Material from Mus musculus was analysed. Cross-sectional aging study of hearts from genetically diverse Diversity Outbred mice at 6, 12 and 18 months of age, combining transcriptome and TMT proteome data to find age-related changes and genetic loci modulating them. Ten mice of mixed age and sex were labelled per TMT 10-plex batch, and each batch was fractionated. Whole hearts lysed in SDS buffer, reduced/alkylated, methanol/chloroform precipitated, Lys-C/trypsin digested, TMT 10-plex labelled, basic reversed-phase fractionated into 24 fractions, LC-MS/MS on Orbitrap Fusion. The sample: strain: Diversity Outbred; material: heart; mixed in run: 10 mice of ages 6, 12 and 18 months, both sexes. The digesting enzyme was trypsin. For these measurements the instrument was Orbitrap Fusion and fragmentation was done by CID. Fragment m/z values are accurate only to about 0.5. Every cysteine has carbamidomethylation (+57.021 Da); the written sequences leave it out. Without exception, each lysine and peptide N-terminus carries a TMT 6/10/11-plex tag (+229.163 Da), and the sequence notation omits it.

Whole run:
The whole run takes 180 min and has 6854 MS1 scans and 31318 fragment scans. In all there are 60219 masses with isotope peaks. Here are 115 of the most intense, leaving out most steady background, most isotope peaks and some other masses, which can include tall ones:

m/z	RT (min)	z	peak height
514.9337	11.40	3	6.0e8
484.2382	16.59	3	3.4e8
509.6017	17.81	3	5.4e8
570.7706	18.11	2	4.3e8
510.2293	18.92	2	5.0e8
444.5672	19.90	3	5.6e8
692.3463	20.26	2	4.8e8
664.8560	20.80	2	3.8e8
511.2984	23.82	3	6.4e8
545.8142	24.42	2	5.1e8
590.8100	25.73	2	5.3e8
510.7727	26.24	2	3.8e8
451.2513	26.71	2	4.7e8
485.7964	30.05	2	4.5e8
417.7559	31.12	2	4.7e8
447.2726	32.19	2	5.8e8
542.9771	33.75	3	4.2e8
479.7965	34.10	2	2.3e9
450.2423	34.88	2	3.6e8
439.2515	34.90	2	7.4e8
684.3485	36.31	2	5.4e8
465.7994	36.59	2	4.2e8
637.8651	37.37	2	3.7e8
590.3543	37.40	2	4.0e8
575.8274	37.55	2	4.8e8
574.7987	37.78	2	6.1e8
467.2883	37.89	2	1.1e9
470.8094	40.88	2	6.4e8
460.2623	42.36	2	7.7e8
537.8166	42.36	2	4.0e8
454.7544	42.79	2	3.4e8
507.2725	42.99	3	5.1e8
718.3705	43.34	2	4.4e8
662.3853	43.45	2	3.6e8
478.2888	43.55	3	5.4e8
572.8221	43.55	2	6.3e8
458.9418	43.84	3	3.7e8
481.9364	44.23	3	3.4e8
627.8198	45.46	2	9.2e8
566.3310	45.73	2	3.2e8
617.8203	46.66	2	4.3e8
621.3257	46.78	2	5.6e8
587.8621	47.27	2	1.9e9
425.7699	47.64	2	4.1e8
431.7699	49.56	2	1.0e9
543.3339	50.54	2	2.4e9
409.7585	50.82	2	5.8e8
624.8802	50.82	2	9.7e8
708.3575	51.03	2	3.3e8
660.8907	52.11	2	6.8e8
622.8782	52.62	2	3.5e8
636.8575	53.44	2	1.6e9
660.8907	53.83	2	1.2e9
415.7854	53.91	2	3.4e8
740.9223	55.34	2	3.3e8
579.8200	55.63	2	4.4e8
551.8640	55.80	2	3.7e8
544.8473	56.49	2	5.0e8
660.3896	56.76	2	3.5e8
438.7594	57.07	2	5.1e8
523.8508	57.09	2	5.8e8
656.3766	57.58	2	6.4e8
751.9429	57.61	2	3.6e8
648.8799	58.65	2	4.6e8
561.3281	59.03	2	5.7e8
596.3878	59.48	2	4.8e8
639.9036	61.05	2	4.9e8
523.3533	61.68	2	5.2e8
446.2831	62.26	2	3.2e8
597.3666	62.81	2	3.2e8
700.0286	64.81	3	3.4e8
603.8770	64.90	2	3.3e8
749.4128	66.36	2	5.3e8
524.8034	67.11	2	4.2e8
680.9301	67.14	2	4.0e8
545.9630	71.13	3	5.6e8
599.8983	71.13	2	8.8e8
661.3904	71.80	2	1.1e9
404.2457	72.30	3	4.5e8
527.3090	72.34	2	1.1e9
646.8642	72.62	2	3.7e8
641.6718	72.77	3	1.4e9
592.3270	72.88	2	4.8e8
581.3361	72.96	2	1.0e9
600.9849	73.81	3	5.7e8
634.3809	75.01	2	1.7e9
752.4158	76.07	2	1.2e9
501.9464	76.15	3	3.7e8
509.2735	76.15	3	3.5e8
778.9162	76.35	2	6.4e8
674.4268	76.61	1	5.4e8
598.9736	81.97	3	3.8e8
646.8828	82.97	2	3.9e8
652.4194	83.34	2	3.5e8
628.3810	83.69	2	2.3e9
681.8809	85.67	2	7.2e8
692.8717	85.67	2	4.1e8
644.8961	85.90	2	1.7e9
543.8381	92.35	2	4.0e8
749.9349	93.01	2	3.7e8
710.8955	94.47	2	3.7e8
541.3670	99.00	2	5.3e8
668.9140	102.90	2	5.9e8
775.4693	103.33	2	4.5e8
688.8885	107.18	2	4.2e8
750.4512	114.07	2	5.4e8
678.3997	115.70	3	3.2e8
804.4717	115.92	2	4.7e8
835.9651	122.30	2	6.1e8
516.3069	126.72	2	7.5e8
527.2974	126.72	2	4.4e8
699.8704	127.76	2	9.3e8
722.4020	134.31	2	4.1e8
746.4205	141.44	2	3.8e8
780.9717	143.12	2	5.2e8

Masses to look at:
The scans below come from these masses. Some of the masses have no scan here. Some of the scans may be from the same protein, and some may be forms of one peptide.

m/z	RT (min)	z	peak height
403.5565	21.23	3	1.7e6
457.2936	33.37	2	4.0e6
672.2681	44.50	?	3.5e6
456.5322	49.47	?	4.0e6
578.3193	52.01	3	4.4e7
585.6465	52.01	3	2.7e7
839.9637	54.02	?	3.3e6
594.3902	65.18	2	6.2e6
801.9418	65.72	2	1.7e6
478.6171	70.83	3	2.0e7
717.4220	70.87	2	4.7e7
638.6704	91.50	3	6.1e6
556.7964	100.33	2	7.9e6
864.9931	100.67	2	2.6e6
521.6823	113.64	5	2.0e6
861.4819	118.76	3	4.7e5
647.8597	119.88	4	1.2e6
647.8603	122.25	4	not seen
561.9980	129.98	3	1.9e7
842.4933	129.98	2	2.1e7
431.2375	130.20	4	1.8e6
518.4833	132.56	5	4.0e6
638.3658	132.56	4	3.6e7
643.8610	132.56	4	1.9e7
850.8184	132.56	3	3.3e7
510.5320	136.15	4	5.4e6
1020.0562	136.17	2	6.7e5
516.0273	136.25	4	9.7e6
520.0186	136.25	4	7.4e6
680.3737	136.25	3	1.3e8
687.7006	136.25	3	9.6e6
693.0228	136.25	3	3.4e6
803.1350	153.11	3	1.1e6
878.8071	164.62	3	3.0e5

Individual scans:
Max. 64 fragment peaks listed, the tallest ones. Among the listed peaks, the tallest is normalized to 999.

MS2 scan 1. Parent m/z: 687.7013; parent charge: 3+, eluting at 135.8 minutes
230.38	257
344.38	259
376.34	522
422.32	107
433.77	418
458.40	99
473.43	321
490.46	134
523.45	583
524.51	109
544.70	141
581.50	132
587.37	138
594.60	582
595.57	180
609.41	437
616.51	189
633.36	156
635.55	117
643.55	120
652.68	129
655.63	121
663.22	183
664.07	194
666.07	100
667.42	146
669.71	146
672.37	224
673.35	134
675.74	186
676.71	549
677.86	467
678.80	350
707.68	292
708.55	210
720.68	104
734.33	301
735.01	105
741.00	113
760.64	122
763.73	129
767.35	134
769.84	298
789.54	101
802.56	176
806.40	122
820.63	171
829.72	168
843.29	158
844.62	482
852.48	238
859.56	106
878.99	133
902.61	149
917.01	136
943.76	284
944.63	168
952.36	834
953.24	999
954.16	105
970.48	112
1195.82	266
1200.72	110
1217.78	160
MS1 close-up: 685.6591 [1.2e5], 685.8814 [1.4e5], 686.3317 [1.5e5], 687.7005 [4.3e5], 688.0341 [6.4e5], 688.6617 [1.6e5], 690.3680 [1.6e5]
Hits:
1. NNGAGYFLEHLAFK plus a sodium ion in place of a proton (+21.982 Da), site not determined: 90%
Peak identities: y2 523.45; y3 594.60; y1 376.34; y5 844.62; b9(2+) 609.41; b11(2+) 734.33; b12(2+) 769.84; y4 707.68; b1 344.38; y3 13C 595.57; y12(2+) 802.56; b9 1217.78; b6 806.40; b5 643.55; y2 13C 524.51; y13(2+) 859.56; b6-17 789.54; b2 458.40

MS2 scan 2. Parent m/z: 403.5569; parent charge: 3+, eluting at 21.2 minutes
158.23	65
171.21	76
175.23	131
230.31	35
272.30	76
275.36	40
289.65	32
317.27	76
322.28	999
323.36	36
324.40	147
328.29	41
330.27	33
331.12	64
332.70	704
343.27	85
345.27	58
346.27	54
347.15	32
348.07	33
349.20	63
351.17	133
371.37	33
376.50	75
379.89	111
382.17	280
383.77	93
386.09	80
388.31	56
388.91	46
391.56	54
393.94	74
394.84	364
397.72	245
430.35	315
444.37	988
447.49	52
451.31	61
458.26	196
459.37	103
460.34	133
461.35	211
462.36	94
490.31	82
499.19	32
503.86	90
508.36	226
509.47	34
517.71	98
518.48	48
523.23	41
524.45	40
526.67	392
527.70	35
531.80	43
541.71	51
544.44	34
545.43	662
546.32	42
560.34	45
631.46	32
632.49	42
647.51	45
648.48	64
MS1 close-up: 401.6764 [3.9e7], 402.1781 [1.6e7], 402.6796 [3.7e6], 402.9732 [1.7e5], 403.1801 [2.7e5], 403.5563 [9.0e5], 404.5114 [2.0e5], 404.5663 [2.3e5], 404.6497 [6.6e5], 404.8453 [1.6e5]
Hits:
1. SLDRGEFR: 99%
Peak identities: y2 322.28; b6(2+) 444.37; y5(2+) 332.70; b3 545.43; b2 430.35; prec-18(3+) 397.72; y4 508.36; b4(2+) 351.17; y1 175.23; b5(2+) 379.89; y4-18 490.31; b1 317.27; y1-17 158.23; y3 451.31; b3 13C 546.32; y4 13C 509.47

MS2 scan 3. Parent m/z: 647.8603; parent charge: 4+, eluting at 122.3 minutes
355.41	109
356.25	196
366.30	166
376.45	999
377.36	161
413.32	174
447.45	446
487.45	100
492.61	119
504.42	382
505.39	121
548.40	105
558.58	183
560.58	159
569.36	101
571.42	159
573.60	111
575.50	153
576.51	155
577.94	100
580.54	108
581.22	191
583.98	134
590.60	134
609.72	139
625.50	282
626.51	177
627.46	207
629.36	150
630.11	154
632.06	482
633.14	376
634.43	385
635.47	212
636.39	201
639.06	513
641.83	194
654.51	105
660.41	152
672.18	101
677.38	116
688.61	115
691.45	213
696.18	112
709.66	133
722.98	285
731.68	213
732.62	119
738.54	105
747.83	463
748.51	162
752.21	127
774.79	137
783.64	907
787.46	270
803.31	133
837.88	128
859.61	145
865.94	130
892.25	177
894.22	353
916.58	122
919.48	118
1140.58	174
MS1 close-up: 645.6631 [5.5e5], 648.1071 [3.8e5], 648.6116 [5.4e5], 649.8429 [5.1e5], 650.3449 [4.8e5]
Hits:
1. M(+15.99)VLAAAGGVEHQQLLDLAQK plus a sodium ion in place of a proton (+21.982 Da), site not determined: 90%
Peak identities: y1 376.45; y2 504.42; y14(2+) 894.22; y10(2+) 722.98; y11(2+) 787.46; b5 731.68; y3 575.50; b4 660.41; b7 859.61; y13(2+) 865.94; b8 916.58; y2 13C 505.39; b5 13C 732.62; y4 688.61; y2-17 487.45

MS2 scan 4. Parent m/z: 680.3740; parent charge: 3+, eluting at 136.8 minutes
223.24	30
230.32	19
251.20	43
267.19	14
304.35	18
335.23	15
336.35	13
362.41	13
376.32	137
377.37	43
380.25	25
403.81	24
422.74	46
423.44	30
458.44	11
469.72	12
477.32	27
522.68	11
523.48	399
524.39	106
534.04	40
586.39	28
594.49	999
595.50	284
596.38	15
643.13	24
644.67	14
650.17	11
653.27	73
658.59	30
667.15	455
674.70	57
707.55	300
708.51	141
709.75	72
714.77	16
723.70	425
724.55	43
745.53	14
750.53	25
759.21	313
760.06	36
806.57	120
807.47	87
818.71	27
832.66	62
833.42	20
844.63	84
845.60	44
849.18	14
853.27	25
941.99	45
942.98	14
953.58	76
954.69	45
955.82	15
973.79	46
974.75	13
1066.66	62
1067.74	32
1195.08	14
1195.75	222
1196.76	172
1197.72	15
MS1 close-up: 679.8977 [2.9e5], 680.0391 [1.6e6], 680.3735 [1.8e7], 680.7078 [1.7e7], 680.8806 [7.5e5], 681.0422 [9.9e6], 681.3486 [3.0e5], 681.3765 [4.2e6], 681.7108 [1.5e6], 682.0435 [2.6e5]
Against scan 1, the neutral mass is about 21.98 Da lighter. Recurring here: scan 1's b6, y1, y2, y3, y4 and y5. Shifted by that mass, divided by the ion's charge: that scan's b9 to 1195.75, b11(2+) to 723.70, b12(2+) to 759.21.
Hits:
1. NNGAGYFLEHLAFK: 99%
Peak identities: y3 594.49; b10(2+) 667.15; b11(2+) 723.70; y2 523.48; b12(2+) 759.21; y4 707.55; y3 13C 595.50; b9 1195.75; b9 13C 1196.76; y4 13C 708.51; y1 376.32; b6 806.57; y2 13C 524.39; y5 844.63; b7 953.58; b8 1066.66; b13(2+) 832.66; y6 973.79; b7 13C 954.69; y5 13C 845.60; y1 13C 377.37; b8(2+) 534.04; b8 13C 1067.74; b4 586.39; b7(2+) 477.32; y6 13C 974.75

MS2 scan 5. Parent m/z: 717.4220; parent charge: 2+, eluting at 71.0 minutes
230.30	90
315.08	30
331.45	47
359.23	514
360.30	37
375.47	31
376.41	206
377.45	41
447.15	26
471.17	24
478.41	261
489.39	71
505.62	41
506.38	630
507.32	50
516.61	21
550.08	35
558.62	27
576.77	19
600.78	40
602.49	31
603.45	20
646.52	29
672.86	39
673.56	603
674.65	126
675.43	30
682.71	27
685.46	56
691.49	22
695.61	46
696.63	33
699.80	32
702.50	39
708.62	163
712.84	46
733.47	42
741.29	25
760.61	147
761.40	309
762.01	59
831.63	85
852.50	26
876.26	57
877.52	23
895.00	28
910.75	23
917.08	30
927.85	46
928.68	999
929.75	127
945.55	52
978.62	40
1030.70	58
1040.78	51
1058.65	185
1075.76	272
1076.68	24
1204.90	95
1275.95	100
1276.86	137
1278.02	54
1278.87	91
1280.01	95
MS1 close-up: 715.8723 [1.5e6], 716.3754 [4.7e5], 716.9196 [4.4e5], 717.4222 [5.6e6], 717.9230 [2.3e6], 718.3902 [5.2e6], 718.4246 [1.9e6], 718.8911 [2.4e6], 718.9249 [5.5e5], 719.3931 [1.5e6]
Hits:
1. EFPASPSIK: 99%
Peak identities: y7 928.68; b2 506.38; y4 673.56; b1 359.23; b5 761.40; y8 1075.76; a2 478.41; y1 376.41; b8 1058.65; prec-18(2+) 708.62; y5 760.61; y7 13C 929.75; y4 13C 674.65; y6 831.63; a8 1030.70; b7 945.55; b8-18 1040.78; b2 13C 507.32; a1 331.45; a5 733.47; y1 13C 377.45; b1 13C 360.30; a4 646.52; y8 13C 1076.68; y7-18 910.75; b3 603.45

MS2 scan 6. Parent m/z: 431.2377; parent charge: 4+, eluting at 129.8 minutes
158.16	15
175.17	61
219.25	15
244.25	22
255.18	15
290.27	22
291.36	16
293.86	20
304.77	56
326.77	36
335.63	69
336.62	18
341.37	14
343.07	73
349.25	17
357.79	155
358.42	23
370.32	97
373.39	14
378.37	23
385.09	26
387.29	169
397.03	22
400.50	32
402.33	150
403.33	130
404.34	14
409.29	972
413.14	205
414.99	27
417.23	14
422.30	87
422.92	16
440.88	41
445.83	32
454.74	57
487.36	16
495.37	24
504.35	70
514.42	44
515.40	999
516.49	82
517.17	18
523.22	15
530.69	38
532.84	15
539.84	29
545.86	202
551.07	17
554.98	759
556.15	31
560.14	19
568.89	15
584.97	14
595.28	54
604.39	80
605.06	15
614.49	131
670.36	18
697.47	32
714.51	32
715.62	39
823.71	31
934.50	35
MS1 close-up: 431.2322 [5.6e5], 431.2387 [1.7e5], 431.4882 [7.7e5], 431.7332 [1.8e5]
Hits: unassigned

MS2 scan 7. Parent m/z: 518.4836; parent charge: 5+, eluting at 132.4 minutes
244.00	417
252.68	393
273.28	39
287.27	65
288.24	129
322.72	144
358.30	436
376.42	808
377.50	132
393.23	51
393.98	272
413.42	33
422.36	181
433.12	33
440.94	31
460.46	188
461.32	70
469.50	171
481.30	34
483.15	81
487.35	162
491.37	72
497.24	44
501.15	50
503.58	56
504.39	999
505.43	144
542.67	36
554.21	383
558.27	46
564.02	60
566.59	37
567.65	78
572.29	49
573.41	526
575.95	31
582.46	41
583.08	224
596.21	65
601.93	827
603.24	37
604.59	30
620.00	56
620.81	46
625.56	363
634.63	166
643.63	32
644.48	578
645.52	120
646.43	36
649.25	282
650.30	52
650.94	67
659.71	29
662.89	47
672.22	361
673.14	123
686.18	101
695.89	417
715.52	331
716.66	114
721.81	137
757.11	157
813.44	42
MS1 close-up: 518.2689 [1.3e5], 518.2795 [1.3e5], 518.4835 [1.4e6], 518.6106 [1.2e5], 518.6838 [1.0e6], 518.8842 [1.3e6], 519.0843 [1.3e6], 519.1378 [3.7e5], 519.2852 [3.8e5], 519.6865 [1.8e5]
Hits:
1. MVLAAAGGVEHQQLLDLAQK, carrying a calcium ion in place of two protons (+37.947 Da) at an undetermined site: 90%
Peak identities: y2 504.39; y14(3+) 601.93; y1 376.42; b4 644.48; b3 573.41; y1-18 358.30; y15(3+) 625.56; b5 715.52; y16(3+) 649.25; b2 460.46; b7(2+) 422.36; y2-17 487.35; y2 13C 505.43; y1 13C 377.50; y3(2+) 288.24; b4 13C 645.52; b2 13C 461.32

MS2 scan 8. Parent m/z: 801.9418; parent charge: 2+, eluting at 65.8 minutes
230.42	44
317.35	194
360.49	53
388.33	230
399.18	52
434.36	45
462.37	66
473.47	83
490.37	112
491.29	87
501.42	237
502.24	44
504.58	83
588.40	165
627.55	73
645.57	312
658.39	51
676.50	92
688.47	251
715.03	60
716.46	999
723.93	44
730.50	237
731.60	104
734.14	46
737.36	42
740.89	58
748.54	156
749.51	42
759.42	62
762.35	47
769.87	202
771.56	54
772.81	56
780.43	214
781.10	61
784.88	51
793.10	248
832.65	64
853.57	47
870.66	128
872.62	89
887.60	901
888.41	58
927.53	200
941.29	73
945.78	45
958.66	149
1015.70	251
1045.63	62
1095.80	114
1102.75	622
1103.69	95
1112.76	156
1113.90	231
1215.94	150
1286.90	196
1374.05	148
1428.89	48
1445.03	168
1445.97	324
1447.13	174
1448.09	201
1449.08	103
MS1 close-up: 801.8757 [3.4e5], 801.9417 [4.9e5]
Hits:
1. SALSGAPGGPAGYLR: 99%
Peak identities: b6 716.46; y9 887.60; y12 1102.75; b5 645.57; y11 1015.70; a6 688.47; prec-18(2+) 793.10; b3 501.42; b2 388.33; b9 927.53; y14 1286.90; b1 317.35; b4 588.40; y13 1215.94; y10 958.66; b8 870.66; b11 1095.80; y4-18 490.37; y12 13C 1103.69; y6 676.50; a3 473.47; b5-18 627.55; y9 13C 888.41; a2 360.49; b14 1428.89; b8-17 853.57; y3-17 434.36; b3 13C 502.24

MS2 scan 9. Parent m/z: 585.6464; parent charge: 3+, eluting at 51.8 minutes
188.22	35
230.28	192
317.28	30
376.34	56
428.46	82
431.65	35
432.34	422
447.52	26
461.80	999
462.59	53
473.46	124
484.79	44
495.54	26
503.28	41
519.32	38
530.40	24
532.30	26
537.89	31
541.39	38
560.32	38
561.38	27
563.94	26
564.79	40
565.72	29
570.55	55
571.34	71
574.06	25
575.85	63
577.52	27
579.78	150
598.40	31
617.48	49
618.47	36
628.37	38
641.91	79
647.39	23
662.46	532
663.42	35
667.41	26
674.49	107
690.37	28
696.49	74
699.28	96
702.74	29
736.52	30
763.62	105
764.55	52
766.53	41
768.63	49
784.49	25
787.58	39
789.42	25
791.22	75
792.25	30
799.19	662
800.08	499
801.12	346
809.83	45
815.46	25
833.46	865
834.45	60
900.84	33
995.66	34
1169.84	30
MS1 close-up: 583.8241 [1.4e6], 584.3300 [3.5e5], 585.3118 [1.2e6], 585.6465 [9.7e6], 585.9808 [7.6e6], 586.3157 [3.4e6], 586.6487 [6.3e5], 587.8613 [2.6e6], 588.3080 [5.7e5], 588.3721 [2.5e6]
Hits:
1. SDANTDLIGGSPK with a sodium ion in place of a proton (+21.982 Da) (unlocalised): 90%
Peak identities: y11(2+) 662.46; b2 432.34; prec-18(3+) 579.78; y2 473.46; y5 674.49; b6(2+) 428.46; b11(2+) 641.91; y1 376.34; b7(2+) 484.79; b3 503.28; y6 787.58; y8(2+) 519.32; b8(2+) 541.39; b10(2+) 598.40; b1 317.28

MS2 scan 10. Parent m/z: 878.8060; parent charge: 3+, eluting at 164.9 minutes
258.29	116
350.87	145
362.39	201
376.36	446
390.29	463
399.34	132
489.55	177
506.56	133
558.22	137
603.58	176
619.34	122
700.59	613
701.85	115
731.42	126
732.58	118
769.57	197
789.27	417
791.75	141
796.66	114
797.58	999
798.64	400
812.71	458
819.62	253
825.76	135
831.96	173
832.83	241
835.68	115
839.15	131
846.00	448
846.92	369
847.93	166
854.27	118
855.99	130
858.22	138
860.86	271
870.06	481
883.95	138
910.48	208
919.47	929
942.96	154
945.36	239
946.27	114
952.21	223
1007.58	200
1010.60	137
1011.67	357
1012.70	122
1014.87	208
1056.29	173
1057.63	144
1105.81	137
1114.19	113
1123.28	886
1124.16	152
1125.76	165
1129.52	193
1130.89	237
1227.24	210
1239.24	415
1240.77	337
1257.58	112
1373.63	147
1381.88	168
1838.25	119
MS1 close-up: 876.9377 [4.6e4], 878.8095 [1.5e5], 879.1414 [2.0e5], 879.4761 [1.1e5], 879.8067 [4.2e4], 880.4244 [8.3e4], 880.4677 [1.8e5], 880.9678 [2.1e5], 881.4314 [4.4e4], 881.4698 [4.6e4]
Hits: unknown

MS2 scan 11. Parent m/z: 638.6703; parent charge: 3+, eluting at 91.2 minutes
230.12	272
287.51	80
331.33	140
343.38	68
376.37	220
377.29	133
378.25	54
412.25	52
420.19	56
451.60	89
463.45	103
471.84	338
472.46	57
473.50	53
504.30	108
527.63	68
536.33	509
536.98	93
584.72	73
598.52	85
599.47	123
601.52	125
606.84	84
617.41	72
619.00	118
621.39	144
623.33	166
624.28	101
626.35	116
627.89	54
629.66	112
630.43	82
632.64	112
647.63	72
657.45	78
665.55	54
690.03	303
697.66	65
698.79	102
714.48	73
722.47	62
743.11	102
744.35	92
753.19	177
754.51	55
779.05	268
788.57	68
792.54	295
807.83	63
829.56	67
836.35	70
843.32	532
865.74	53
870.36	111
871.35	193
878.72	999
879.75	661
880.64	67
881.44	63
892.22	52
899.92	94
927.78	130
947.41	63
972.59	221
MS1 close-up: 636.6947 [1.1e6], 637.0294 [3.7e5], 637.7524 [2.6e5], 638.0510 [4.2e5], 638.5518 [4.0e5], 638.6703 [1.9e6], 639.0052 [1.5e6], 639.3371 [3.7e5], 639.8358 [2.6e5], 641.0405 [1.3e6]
Hits:
1. TVGNIEELAAECK with a sodium ion in place of a proton (+21.982 Da) (unlocalised): 90%
Peak identities: y2 or y7(2+) 536.33; y6(2+) 471.84; b11(2+) 690.03; y12(2+) 792.54; b7 972.59; y1 376.37; b1 331.33; b4 601.52; y11(2+) 743.11; y9(2+) 657.45; y5 829.56; b2-18 412.25

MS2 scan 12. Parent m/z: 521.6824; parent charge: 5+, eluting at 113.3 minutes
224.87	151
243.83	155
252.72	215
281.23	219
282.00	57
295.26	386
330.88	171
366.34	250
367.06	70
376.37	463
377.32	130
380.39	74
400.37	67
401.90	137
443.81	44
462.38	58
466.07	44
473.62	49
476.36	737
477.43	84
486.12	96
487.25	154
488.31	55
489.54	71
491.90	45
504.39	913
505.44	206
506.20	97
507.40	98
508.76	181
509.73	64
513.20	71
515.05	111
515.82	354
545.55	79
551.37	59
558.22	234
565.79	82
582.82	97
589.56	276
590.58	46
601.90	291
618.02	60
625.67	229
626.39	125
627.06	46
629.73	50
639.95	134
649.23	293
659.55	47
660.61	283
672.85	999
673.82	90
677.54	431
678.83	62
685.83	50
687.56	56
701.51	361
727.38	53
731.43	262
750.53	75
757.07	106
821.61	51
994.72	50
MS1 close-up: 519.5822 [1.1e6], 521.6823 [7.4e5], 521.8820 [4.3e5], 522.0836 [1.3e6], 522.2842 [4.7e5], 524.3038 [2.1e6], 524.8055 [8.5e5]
Against scan 7, the neutral mass is about 15.99 Da heavier. Shared peaks include scan 7's y1, y2, y14(3+), y15(3+) and y16(3+). Shifted by that mass: that scan's b2 to 476.36, b3 to 589.56, b5 to 731.43.
Hits:
1. M(+15.99)VLAAAGGVEHQQLLDLAQK, carrying a calcium ion in place of two protons (+37.947 Da) at an undetermined site: 90%
Peak identities: y17(3+) 672.85; y2 504.39; b2 476.36; y1 376.37; b3(2+) 295.26; y7(2+) 515.82; y16(3+) 649.23; y14(3+) 601.90; b11(2+) or b4 660.61; b3 589.56; b5 731.43; y15(3+) 625.67; y2(2+) 252.72; y2 13C 505.44; y13(3+) or b10-18(2+) 582.82; b2 13C 477.43; b3 13C 590.58

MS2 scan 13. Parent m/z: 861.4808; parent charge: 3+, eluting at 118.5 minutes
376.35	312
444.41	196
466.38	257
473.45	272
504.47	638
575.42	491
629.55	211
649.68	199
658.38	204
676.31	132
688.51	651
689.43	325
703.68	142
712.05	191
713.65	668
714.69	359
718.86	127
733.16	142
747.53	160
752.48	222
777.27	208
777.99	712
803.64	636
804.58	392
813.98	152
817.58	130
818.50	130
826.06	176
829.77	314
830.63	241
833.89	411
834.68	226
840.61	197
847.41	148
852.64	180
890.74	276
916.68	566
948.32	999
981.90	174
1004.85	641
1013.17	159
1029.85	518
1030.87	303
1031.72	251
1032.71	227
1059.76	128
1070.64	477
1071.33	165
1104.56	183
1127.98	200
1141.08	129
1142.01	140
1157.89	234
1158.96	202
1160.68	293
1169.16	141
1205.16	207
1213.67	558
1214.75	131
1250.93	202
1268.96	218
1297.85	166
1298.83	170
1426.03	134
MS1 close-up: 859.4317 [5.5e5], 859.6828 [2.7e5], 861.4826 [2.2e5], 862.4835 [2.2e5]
Relative to scan 3, this peptide measures about 5.99 Da lighter. Recurring here: scan 3's y1, y2, y3 and y4.
Hits:
1. M(+31.99)VLAAAGGVEHQQLLDLAQK: 85%
2. something else: 15%
Peak identities: b16(2+) 948.32; b12(2+) 713.65; y4 688.51; b17(2+) 1004.85; y2 504.47; y5 803.64; y6 916.68; y7 1029.85; y3 575.42; b14(2+) 833.89; y5 13C 804.58; y4 13C 689.43; y1 376.35; y7 13C 1030.87; b10 1160.68; b15(2+) 890.74; y8 1157.89; y8 13C 1158.96; b11(2+) 649.68; y10(2+) 712.05; y12(2+) 826.06; b11 13C 1298.83; b11 1297.85; b5 747.53; b6 818.50

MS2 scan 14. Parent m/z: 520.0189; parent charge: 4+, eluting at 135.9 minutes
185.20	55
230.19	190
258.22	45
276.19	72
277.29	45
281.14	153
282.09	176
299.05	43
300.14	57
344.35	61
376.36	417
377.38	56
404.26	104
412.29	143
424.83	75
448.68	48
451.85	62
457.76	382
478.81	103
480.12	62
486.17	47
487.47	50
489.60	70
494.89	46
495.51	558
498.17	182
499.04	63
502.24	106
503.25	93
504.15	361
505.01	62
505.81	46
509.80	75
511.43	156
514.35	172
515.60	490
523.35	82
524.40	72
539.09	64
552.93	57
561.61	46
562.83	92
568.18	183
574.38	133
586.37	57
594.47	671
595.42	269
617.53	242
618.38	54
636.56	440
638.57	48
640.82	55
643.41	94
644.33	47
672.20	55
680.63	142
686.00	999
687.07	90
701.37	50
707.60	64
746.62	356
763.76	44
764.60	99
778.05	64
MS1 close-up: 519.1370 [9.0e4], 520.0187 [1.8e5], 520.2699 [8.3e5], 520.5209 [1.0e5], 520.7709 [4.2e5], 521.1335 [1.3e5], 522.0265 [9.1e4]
Relative to scan 4, this peptide measures about 37.95 Da heavier. The peaks in common include that scan's b4, y1, y2, y3 and y4. Moved by the same mass, divided by the ion's charge: that scan's b10(2+) to 686.00, b12(2+) to 778.05.
Hits:
1. NNGAGYFLEHLAFK + a calcium ion in place of two protons (+37.947 Da) (site open): 90%
Peak identities: b10(2+) 686.00; y3 594.47; prec-18(4+) 515.60; y8(2+) 636.56; y1 376.36; y10(2+) 746.62; y3 13C 595.42; b9(2+) 617.53; y10(3+) or b3-17 498.17; b5 643.41; y7(2+) 562.83; y2 523.35; y4 707.60; b12(2+) 778.05; b1 344.35; b4 586.37; y1 13C 377.38; b5 13C 644.33

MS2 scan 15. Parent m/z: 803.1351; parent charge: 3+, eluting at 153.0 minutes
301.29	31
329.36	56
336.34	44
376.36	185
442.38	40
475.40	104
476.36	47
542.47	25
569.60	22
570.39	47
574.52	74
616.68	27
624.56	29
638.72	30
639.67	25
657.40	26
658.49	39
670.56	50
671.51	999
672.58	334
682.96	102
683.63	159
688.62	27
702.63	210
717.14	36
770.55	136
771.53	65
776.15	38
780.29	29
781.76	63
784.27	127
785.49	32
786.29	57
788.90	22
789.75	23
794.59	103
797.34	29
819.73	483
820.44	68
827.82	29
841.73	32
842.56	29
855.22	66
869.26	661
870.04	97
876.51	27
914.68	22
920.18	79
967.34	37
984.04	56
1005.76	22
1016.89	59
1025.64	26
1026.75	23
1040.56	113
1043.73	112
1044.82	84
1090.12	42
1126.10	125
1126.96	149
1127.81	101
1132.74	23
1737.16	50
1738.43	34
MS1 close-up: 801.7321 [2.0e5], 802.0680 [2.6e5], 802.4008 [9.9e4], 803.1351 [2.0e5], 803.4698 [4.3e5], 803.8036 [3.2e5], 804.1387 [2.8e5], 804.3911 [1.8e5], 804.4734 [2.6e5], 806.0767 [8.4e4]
Hits: no peptide assigned

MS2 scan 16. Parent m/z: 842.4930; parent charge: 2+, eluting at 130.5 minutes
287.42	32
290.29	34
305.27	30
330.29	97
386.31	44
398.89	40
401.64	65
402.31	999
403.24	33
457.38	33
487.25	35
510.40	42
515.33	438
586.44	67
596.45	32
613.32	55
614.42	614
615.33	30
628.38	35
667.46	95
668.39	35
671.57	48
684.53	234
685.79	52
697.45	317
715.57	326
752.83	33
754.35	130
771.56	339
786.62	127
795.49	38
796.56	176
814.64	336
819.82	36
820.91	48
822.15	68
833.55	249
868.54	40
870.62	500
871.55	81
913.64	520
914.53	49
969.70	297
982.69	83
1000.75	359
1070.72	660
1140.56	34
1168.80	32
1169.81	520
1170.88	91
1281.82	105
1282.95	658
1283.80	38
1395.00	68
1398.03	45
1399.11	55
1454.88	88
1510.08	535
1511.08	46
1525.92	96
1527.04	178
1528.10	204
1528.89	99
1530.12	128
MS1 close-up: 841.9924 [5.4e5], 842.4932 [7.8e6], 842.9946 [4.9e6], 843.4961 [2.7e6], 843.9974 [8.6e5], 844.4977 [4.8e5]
Hits:
1. GDIVTVVSPALLDR: 99%
Peak identities: b2 402.31; y10 1070.72; y12 1282.95; b4 614.42; b13 1510.08; y11 1169.81; b7 913.64; y8 870.62; b3 515.33; b8 1000.75; y7 771.56; b6 814.64; b5 715.57; b5-18 697.45; y9 969.70; prec-18(2+) 833.55; y6 684.53; b6-18 796.56; a6 786.62; b11 1281.82; y6-17 667.46; y11 13C 1170.88; b8-18 982.69; y8 13C 871.55; b12 1395.00; a4 586.44; b7 13C 914.53; b13 13C 1511.08; y13 1398.03; y12 13C 1283.80; y6-17 13C 668.39; y2 290.29; b10 1168.80; b1 287.42; b4-18 596.45; b4 13C 615.33

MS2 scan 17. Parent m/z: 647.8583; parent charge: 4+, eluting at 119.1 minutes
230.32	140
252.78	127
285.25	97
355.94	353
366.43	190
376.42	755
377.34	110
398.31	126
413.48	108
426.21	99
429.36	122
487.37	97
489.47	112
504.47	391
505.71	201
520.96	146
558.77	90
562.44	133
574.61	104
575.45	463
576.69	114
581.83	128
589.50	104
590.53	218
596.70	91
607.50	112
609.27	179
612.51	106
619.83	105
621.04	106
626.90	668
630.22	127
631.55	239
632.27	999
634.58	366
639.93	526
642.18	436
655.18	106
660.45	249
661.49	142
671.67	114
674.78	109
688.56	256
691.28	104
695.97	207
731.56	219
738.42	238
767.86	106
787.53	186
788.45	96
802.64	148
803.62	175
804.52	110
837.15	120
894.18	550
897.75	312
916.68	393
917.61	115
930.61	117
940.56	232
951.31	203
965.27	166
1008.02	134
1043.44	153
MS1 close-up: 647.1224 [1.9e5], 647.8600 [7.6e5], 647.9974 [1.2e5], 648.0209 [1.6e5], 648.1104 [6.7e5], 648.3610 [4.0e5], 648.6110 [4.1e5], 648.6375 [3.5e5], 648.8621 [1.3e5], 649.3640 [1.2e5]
Same precursor as scan 3, but 3 min earlier. A modification may sit on another residue here, which would move the fragments between the two sites. The peaks in common include that scan's b4, b5, y1, y2, y3, y4, y11(2+) and y14(2+).
Hits:
1. M(+15.99)VLAAAGGVEHQQLLDLAQK with a sodium ion in place of a proton (+21.982 Da); the site is not settled: 90%
Peak identities: y1 376.42; y14(2+) 894.18; y3 575.45; y6 916.68; y2 504.47; y4 688.56; b4 660.45; b5 731.56; b16(2+) 951.31; y11(2+) 787.53; y5 803.62; y16(2+) 965.27; b18(2+) 1043.44; b6 802.64; b4 13C 661.49; y2(2+) 252.78; b14(2+) or y12(2+) 837.15; y6 13C 917.61; y5 13C 804.52; b3 589.50; y2-17 487.37

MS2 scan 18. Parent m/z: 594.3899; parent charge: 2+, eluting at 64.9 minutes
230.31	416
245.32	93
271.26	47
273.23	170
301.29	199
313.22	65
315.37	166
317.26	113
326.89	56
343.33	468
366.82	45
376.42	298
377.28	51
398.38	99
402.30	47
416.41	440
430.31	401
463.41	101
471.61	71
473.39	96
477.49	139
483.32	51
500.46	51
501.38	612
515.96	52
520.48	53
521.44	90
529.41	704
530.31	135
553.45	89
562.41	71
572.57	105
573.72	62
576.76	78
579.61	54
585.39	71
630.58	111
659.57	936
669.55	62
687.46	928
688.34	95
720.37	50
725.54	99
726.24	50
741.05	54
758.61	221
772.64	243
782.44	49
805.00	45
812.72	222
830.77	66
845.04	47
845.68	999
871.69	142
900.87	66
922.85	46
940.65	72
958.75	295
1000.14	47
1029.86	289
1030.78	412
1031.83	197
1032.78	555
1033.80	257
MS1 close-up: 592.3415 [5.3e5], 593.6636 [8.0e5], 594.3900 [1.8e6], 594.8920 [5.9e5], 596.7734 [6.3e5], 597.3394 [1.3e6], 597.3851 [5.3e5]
Hits:
1. SVLPVSK: 85%
2. something else: 15%
Peak identities: y4 659.57; b3 529.41; a3 501.38; b2 416.41; y1 376.42; y5 772.64; b6 812.72; y6 871.69; b3 13C 530.31; b1 317.26; y2 463.41; b5 725.54; b2-18 398.38; y3 562.41; y1 13C 377.28

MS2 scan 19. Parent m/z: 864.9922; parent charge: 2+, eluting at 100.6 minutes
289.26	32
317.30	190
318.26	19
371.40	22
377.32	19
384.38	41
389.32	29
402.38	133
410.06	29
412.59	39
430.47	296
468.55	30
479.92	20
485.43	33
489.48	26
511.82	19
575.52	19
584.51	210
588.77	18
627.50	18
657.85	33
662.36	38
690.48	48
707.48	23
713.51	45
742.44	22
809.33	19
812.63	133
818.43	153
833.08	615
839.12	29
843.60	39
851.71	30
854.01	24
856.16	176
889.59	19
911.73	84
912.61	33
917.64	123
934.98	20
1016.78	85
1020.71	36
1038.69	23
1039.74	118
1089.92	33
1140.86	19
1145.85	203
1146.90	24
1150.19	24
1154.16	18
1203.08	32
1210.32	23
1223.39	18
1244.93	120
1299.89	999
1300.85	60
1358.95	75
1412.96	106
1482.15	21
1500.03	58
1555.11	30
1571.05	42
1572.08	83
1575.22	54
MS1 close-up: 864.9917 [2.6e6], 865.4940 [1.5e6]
Hits:
1. SLPYQVVEVNPVR: 99%
Peak identities: y11 1299.89; b2 430.47; y5 584.51; b8 1145.85; b1 317.30; prec-18(2+) 856.16; b5 818.43; a2 402.38; y7 812.63; b6 917.64; b9 1244.93; y9 1039.74; y12 1412.96; b7 1016.78; y8 911.73; b10 1358.95; y11 13C 1300.85; b4 690.48; y6 713.51; y4 485.43; y8 13C 912.61; a1 289.26; b12 1555.11; y4-17 468.55; b8 13C 1146.90; y3 371.40

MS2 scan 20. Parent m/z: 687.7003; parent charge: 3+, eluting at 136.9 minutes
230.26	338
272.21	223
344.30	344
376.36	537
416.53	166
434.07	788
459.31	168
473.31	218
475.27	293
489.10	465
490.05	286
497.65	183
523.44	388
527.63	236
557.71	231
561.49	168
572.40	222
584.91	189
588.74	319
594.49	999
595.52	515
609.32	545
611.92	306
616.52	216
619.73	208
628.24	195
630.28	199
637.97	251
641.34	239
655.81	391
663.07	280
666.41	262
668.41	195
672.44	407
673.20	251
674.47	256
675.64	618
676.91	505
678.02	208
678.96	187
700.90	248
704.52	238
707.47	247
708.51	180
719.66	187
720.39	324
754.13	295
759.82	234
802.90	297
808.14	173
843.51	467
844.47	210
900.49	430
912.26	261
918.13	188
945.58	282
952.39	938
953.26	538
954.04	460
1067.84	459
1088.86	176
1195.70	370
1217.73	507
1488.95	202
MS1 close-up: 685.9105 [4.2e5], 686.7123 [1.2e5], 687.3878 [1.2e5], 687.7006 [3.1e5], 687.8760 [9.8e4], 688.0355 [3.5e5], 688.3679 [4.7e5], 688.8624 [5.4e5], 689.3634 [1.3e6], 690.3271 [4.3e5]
The same precursor as scan 1. Recurring here: that scan's b1, b9, b9(2+), y1, y2, y3, y4 and y12(2+).
Hits:
1. NNGAGYFLEHLAFK with a sodium ion in place of a proton (+21.982 Da) (unlocalised): 90%
Peak identities: y3 594.49; b9(2+) 609.32; y1 376.36; y3 13C 595.52; b9 1217.73; b13(2+) 843.51; y2 523.44; b1 344.30; y12(2+) 802.90; y4 707.47; y8(2+) 628.24

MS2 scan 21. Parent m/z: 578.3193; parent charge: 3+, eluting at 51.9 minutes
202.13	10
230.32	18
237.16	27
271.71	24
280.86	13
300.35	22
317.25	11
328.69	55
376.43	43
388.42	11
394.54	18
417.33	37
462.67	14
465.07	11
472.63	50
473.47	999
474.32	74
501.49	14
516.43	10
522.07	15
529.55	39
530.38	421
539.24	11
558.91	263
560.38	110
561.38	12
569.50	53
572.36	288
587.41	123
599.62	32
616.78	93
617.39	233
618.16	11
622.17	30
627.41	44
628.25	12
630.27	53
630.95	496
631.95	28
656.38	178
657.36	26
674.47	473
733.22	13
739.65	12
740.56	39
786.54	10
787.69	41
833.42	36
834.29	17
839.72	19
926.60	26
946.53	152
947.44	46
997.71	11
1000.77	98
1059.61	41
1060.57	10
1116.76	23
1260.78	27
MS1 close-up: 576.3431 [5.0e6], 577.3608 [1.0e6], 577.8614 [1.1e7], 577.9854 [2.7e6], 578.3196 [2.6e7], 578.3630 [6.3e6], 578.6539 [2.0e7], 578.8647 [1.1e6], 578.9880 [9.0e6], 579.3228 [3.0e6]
Relative to scan 9, this peptide measures about 21.98 Da lighter. Shared peaks include scan 9's b1, y1, y2, y5 and y6. Shifted by that mass, divided by the ion's charge: that scan's b6(2+) to 417.33, b8(2+) to 530.38, b10(2+) to 587.41, b11(2+) to 630.95.
Hits:
1. SDANTDLIGGSPK: 99%
Peak identities: y2 473.47; b11(2+) 630.95; y5 674.47; b8(2+) 530.38; prec-18(3+) 572.36; y9(2+) or b9(2+) 558.91; b4 or y4 617.39; y5-18 656.38; b7 946.53; b10(2+) 587.41; y3 560.38; y2 13C 474.32; b7 13C 947.44; y1 376.43; y6 787.69; b8 1059.61; b6(2+) 417.33; b6 833.42; y2(2+) 237.16; b11 1260.78; y5-18 13C 657.36; b6 13C 834.29; y3 13C 561.38; b1 317.25; b8 13C 1060.57

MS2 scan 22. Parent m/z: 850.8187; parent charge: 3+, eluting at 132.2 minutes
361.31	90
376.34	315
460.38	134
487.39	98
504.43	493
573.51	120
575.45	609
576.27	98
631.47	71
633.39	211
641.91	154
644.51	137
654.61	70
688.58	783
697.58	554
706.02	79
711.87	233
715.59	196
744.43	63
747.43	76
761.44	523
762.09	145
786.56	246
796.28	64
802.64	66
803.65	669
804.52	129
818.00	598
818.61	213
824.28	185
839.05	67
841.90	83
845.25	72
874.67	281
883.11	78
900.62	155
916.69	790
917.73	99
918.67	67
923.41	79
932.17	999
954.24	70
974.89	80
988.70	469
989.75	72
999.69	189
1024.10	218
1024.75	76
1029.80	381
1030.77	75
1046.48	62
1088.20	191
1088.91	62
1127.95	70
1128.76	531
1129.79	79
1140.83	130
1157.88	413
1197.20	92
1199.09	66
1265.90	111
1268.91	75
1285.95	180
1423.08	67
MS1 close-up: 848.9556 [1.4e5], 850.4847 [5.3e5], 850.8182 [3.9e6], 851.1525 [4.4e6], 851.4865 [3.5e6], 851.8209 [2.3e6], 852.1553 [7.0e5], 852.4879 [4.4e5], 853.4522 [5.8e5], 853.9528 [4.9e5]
Relative to scan 13, this peptide measures about 31.99 Da lighter. Recurring here: scan 13's y2, y3, y4, y5, y6, y7, y8 and y10(2+). Moved by the same mass, divided by the ion's charge: scan 13's b5 to 715.59, b6 to 786.56, b10 to 1128.76, b11 to 1265.90, b11(2+) to 633.39.
Hits:
1. MVLAAAGGVEHQQLLDLAQK: 99%
Peak identities: b16(2+) 932.17; y6 916.69; y4 688.58; y5 803.65; y3 575.45; b14(2+) 818.00; b12(2+) or b5-18 697.58; b10 1128.76; b13(2+) 761.44; y2 504.43; b17(2+) 988.70; y8 1157.88; y7 1029.80; y1 376.34; b15(2+) 874.67; b6 786.56; y10(2+) 711.87; b18(2+) 1024.10; b11(2+) 633.39; b5 715.59; b19(2+) 1088.20; b9 999.69; y9 1285.95; b8 900.62; b4 644.51; b2 460.38; y8-17 1140.83; y5 13C 804.52; b3 573.51; b11 1265.90; y6 13C 917.73; y2-17 487.39; y3 13C 576.27; b1 361.31; b10 13C 1129.79; y14(2+) 883.11; y7 13C 1030.77; y9-17 1268.91; y16(2+) 954.24; y10 1423.08; y18(2+) 1046.48

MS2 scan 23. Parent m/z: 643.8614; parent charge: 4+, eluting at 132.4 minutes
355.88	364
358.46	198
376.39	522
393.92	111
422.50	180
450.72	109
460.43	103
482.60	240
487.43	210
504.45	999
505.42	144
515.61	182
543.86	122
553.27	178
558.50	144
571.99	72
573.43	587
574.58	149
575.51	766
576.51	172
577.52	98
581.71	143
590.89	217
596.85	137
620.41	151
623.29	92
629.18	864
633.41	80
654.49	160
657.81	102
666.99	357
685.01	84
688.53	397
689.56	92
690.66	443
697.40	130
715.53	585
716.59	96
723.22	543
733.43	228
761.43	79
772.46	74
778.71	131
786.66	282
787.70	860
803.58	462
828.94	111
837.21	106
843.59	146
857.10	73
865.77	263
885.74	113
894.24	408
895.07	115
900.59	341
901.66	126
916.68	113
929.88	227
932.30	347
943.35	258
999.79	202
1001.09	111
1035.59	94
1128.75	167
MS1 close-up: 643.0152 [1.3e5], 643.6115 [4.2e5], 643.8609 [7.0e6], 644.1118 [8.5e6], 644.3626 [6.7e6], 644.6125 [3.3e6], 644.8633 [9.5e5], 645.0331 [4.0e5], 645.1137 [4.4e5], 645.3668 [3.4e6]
Hits: no reliable match

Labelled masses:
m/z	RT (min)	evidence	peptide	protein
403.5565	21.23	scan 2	SLDRGEFR	Myo1c
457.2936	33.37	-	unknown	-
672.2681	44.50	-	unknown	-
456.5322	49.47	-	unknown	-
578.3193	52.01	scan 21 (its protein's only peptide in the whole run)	SDANTDLIGGSPK	Slc16a1 (rests on one peptide)
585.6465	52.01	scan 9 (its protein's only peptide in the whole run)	SDANTDLIGGSPK, carrying a sodium ion in place of a proton (+21.982 Da) at an undetermined site	Slc16a1 (rests on one peptide)
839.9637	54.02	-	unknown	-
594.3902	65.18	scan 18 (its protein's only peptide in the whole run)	SVLPVSK	Pgm2l1 (rests on one peptide)
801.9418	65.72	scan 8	SALSGAPGGPAGYLR	Pklr
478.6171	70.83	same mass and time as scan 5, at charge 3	EFPASPSIK	Naca
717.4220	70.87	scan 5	EFPASPSIK	Naca
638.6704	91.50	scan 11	TVGNIEELAAECK + a sodium ion in place of a proton (+21.982 Da) (site open)	Dhrs11
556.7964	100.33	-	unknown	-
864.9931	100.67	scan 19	SLPYQVVEVNPVR	Ptges2
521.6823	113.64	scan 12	M(+15.99)VLAAAGGVEHQQLLDLAQK, carrying a calcium ion in place of two protons (+37.947 Da) at an undetermined site	Uqcrc1
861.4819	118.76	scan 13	M(+31.99)VLAAAGGVEHQQLLDLAQK	Uqcrc1
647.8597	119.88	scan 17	M(+15.99)VLAAAGGVEHQQLLDLAQK and a sodium ion in place of a proton (+21.982 Da), position not fixed by the fragments	Uqcrc1
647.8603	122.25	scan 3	M(+15.99)VLAAAGGVEHQQLLDLAQK, carrying a sodium ion in place of a proton (+21.982 Da) at an undetermined site	Uqcrc1
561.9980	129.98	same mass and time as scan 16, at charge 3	GDIVTVVSPALLDR	Cdh13
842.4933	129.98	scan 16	GDIVTVVSPALLDR	Cdh13
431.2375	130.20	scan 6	unknown	-
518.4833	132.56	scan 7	MVLAAAGGVEHQQLLDLAQK with a calcium ion in place of two protons (+37.947 Da); the site is not settled	Uqcrc1
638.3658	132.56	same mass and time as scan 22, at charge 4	MVLAAAGGVEHQQLLDLAQK	Uqcrc1
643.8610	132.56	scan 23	unknown	-
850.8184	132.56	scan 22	MVLAAAGGVEHQQLLDLAQK	Uqcrc1
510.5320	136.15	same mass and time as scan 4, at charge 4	NNGAGYFLEHLAFK	Uqcrc1
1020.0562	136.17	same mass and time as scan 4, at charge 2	NNGAGYFLEHLAFK	Uqcrc1
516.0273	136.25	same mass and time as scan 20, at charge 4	NNGAGYFLEHLAFK + a sodium ion in place of a proton (+21.982 Da) (site open)	Uqcrc1
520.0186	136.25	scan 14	NNGAGYFLEHLAFK with a calcium ion in place of two protons (+37.947 Da) (unlocalised)	Uqcrc1
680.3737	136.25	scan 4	NNGAGYFLEHLAFK	Uqcrc1
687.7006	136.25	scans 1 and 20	NNGAGYFLEHLAFK with a sodium ion in place of a proton (+21.982 Da) (unlocalised)	Uqcrc1
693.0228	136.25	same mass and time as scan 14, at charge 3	NNGAGYFLEHLAFK + a calcium ion in place of two protons (+37.947 Da) (site open)	Uqcrc1
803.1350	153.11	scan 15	unknown	-
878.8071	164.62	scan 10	unknown	-

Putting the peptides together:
- Scans 1, 3, 4, 7, 12, 13, 14, 17, 20 and 22: 2 peptides of Cytochrome b-c1 complex subunit 1, mitochondrial (Uqcrc1, Q9CZ13). These scans cover residues 86-99 and 229-248 of its 480 residues.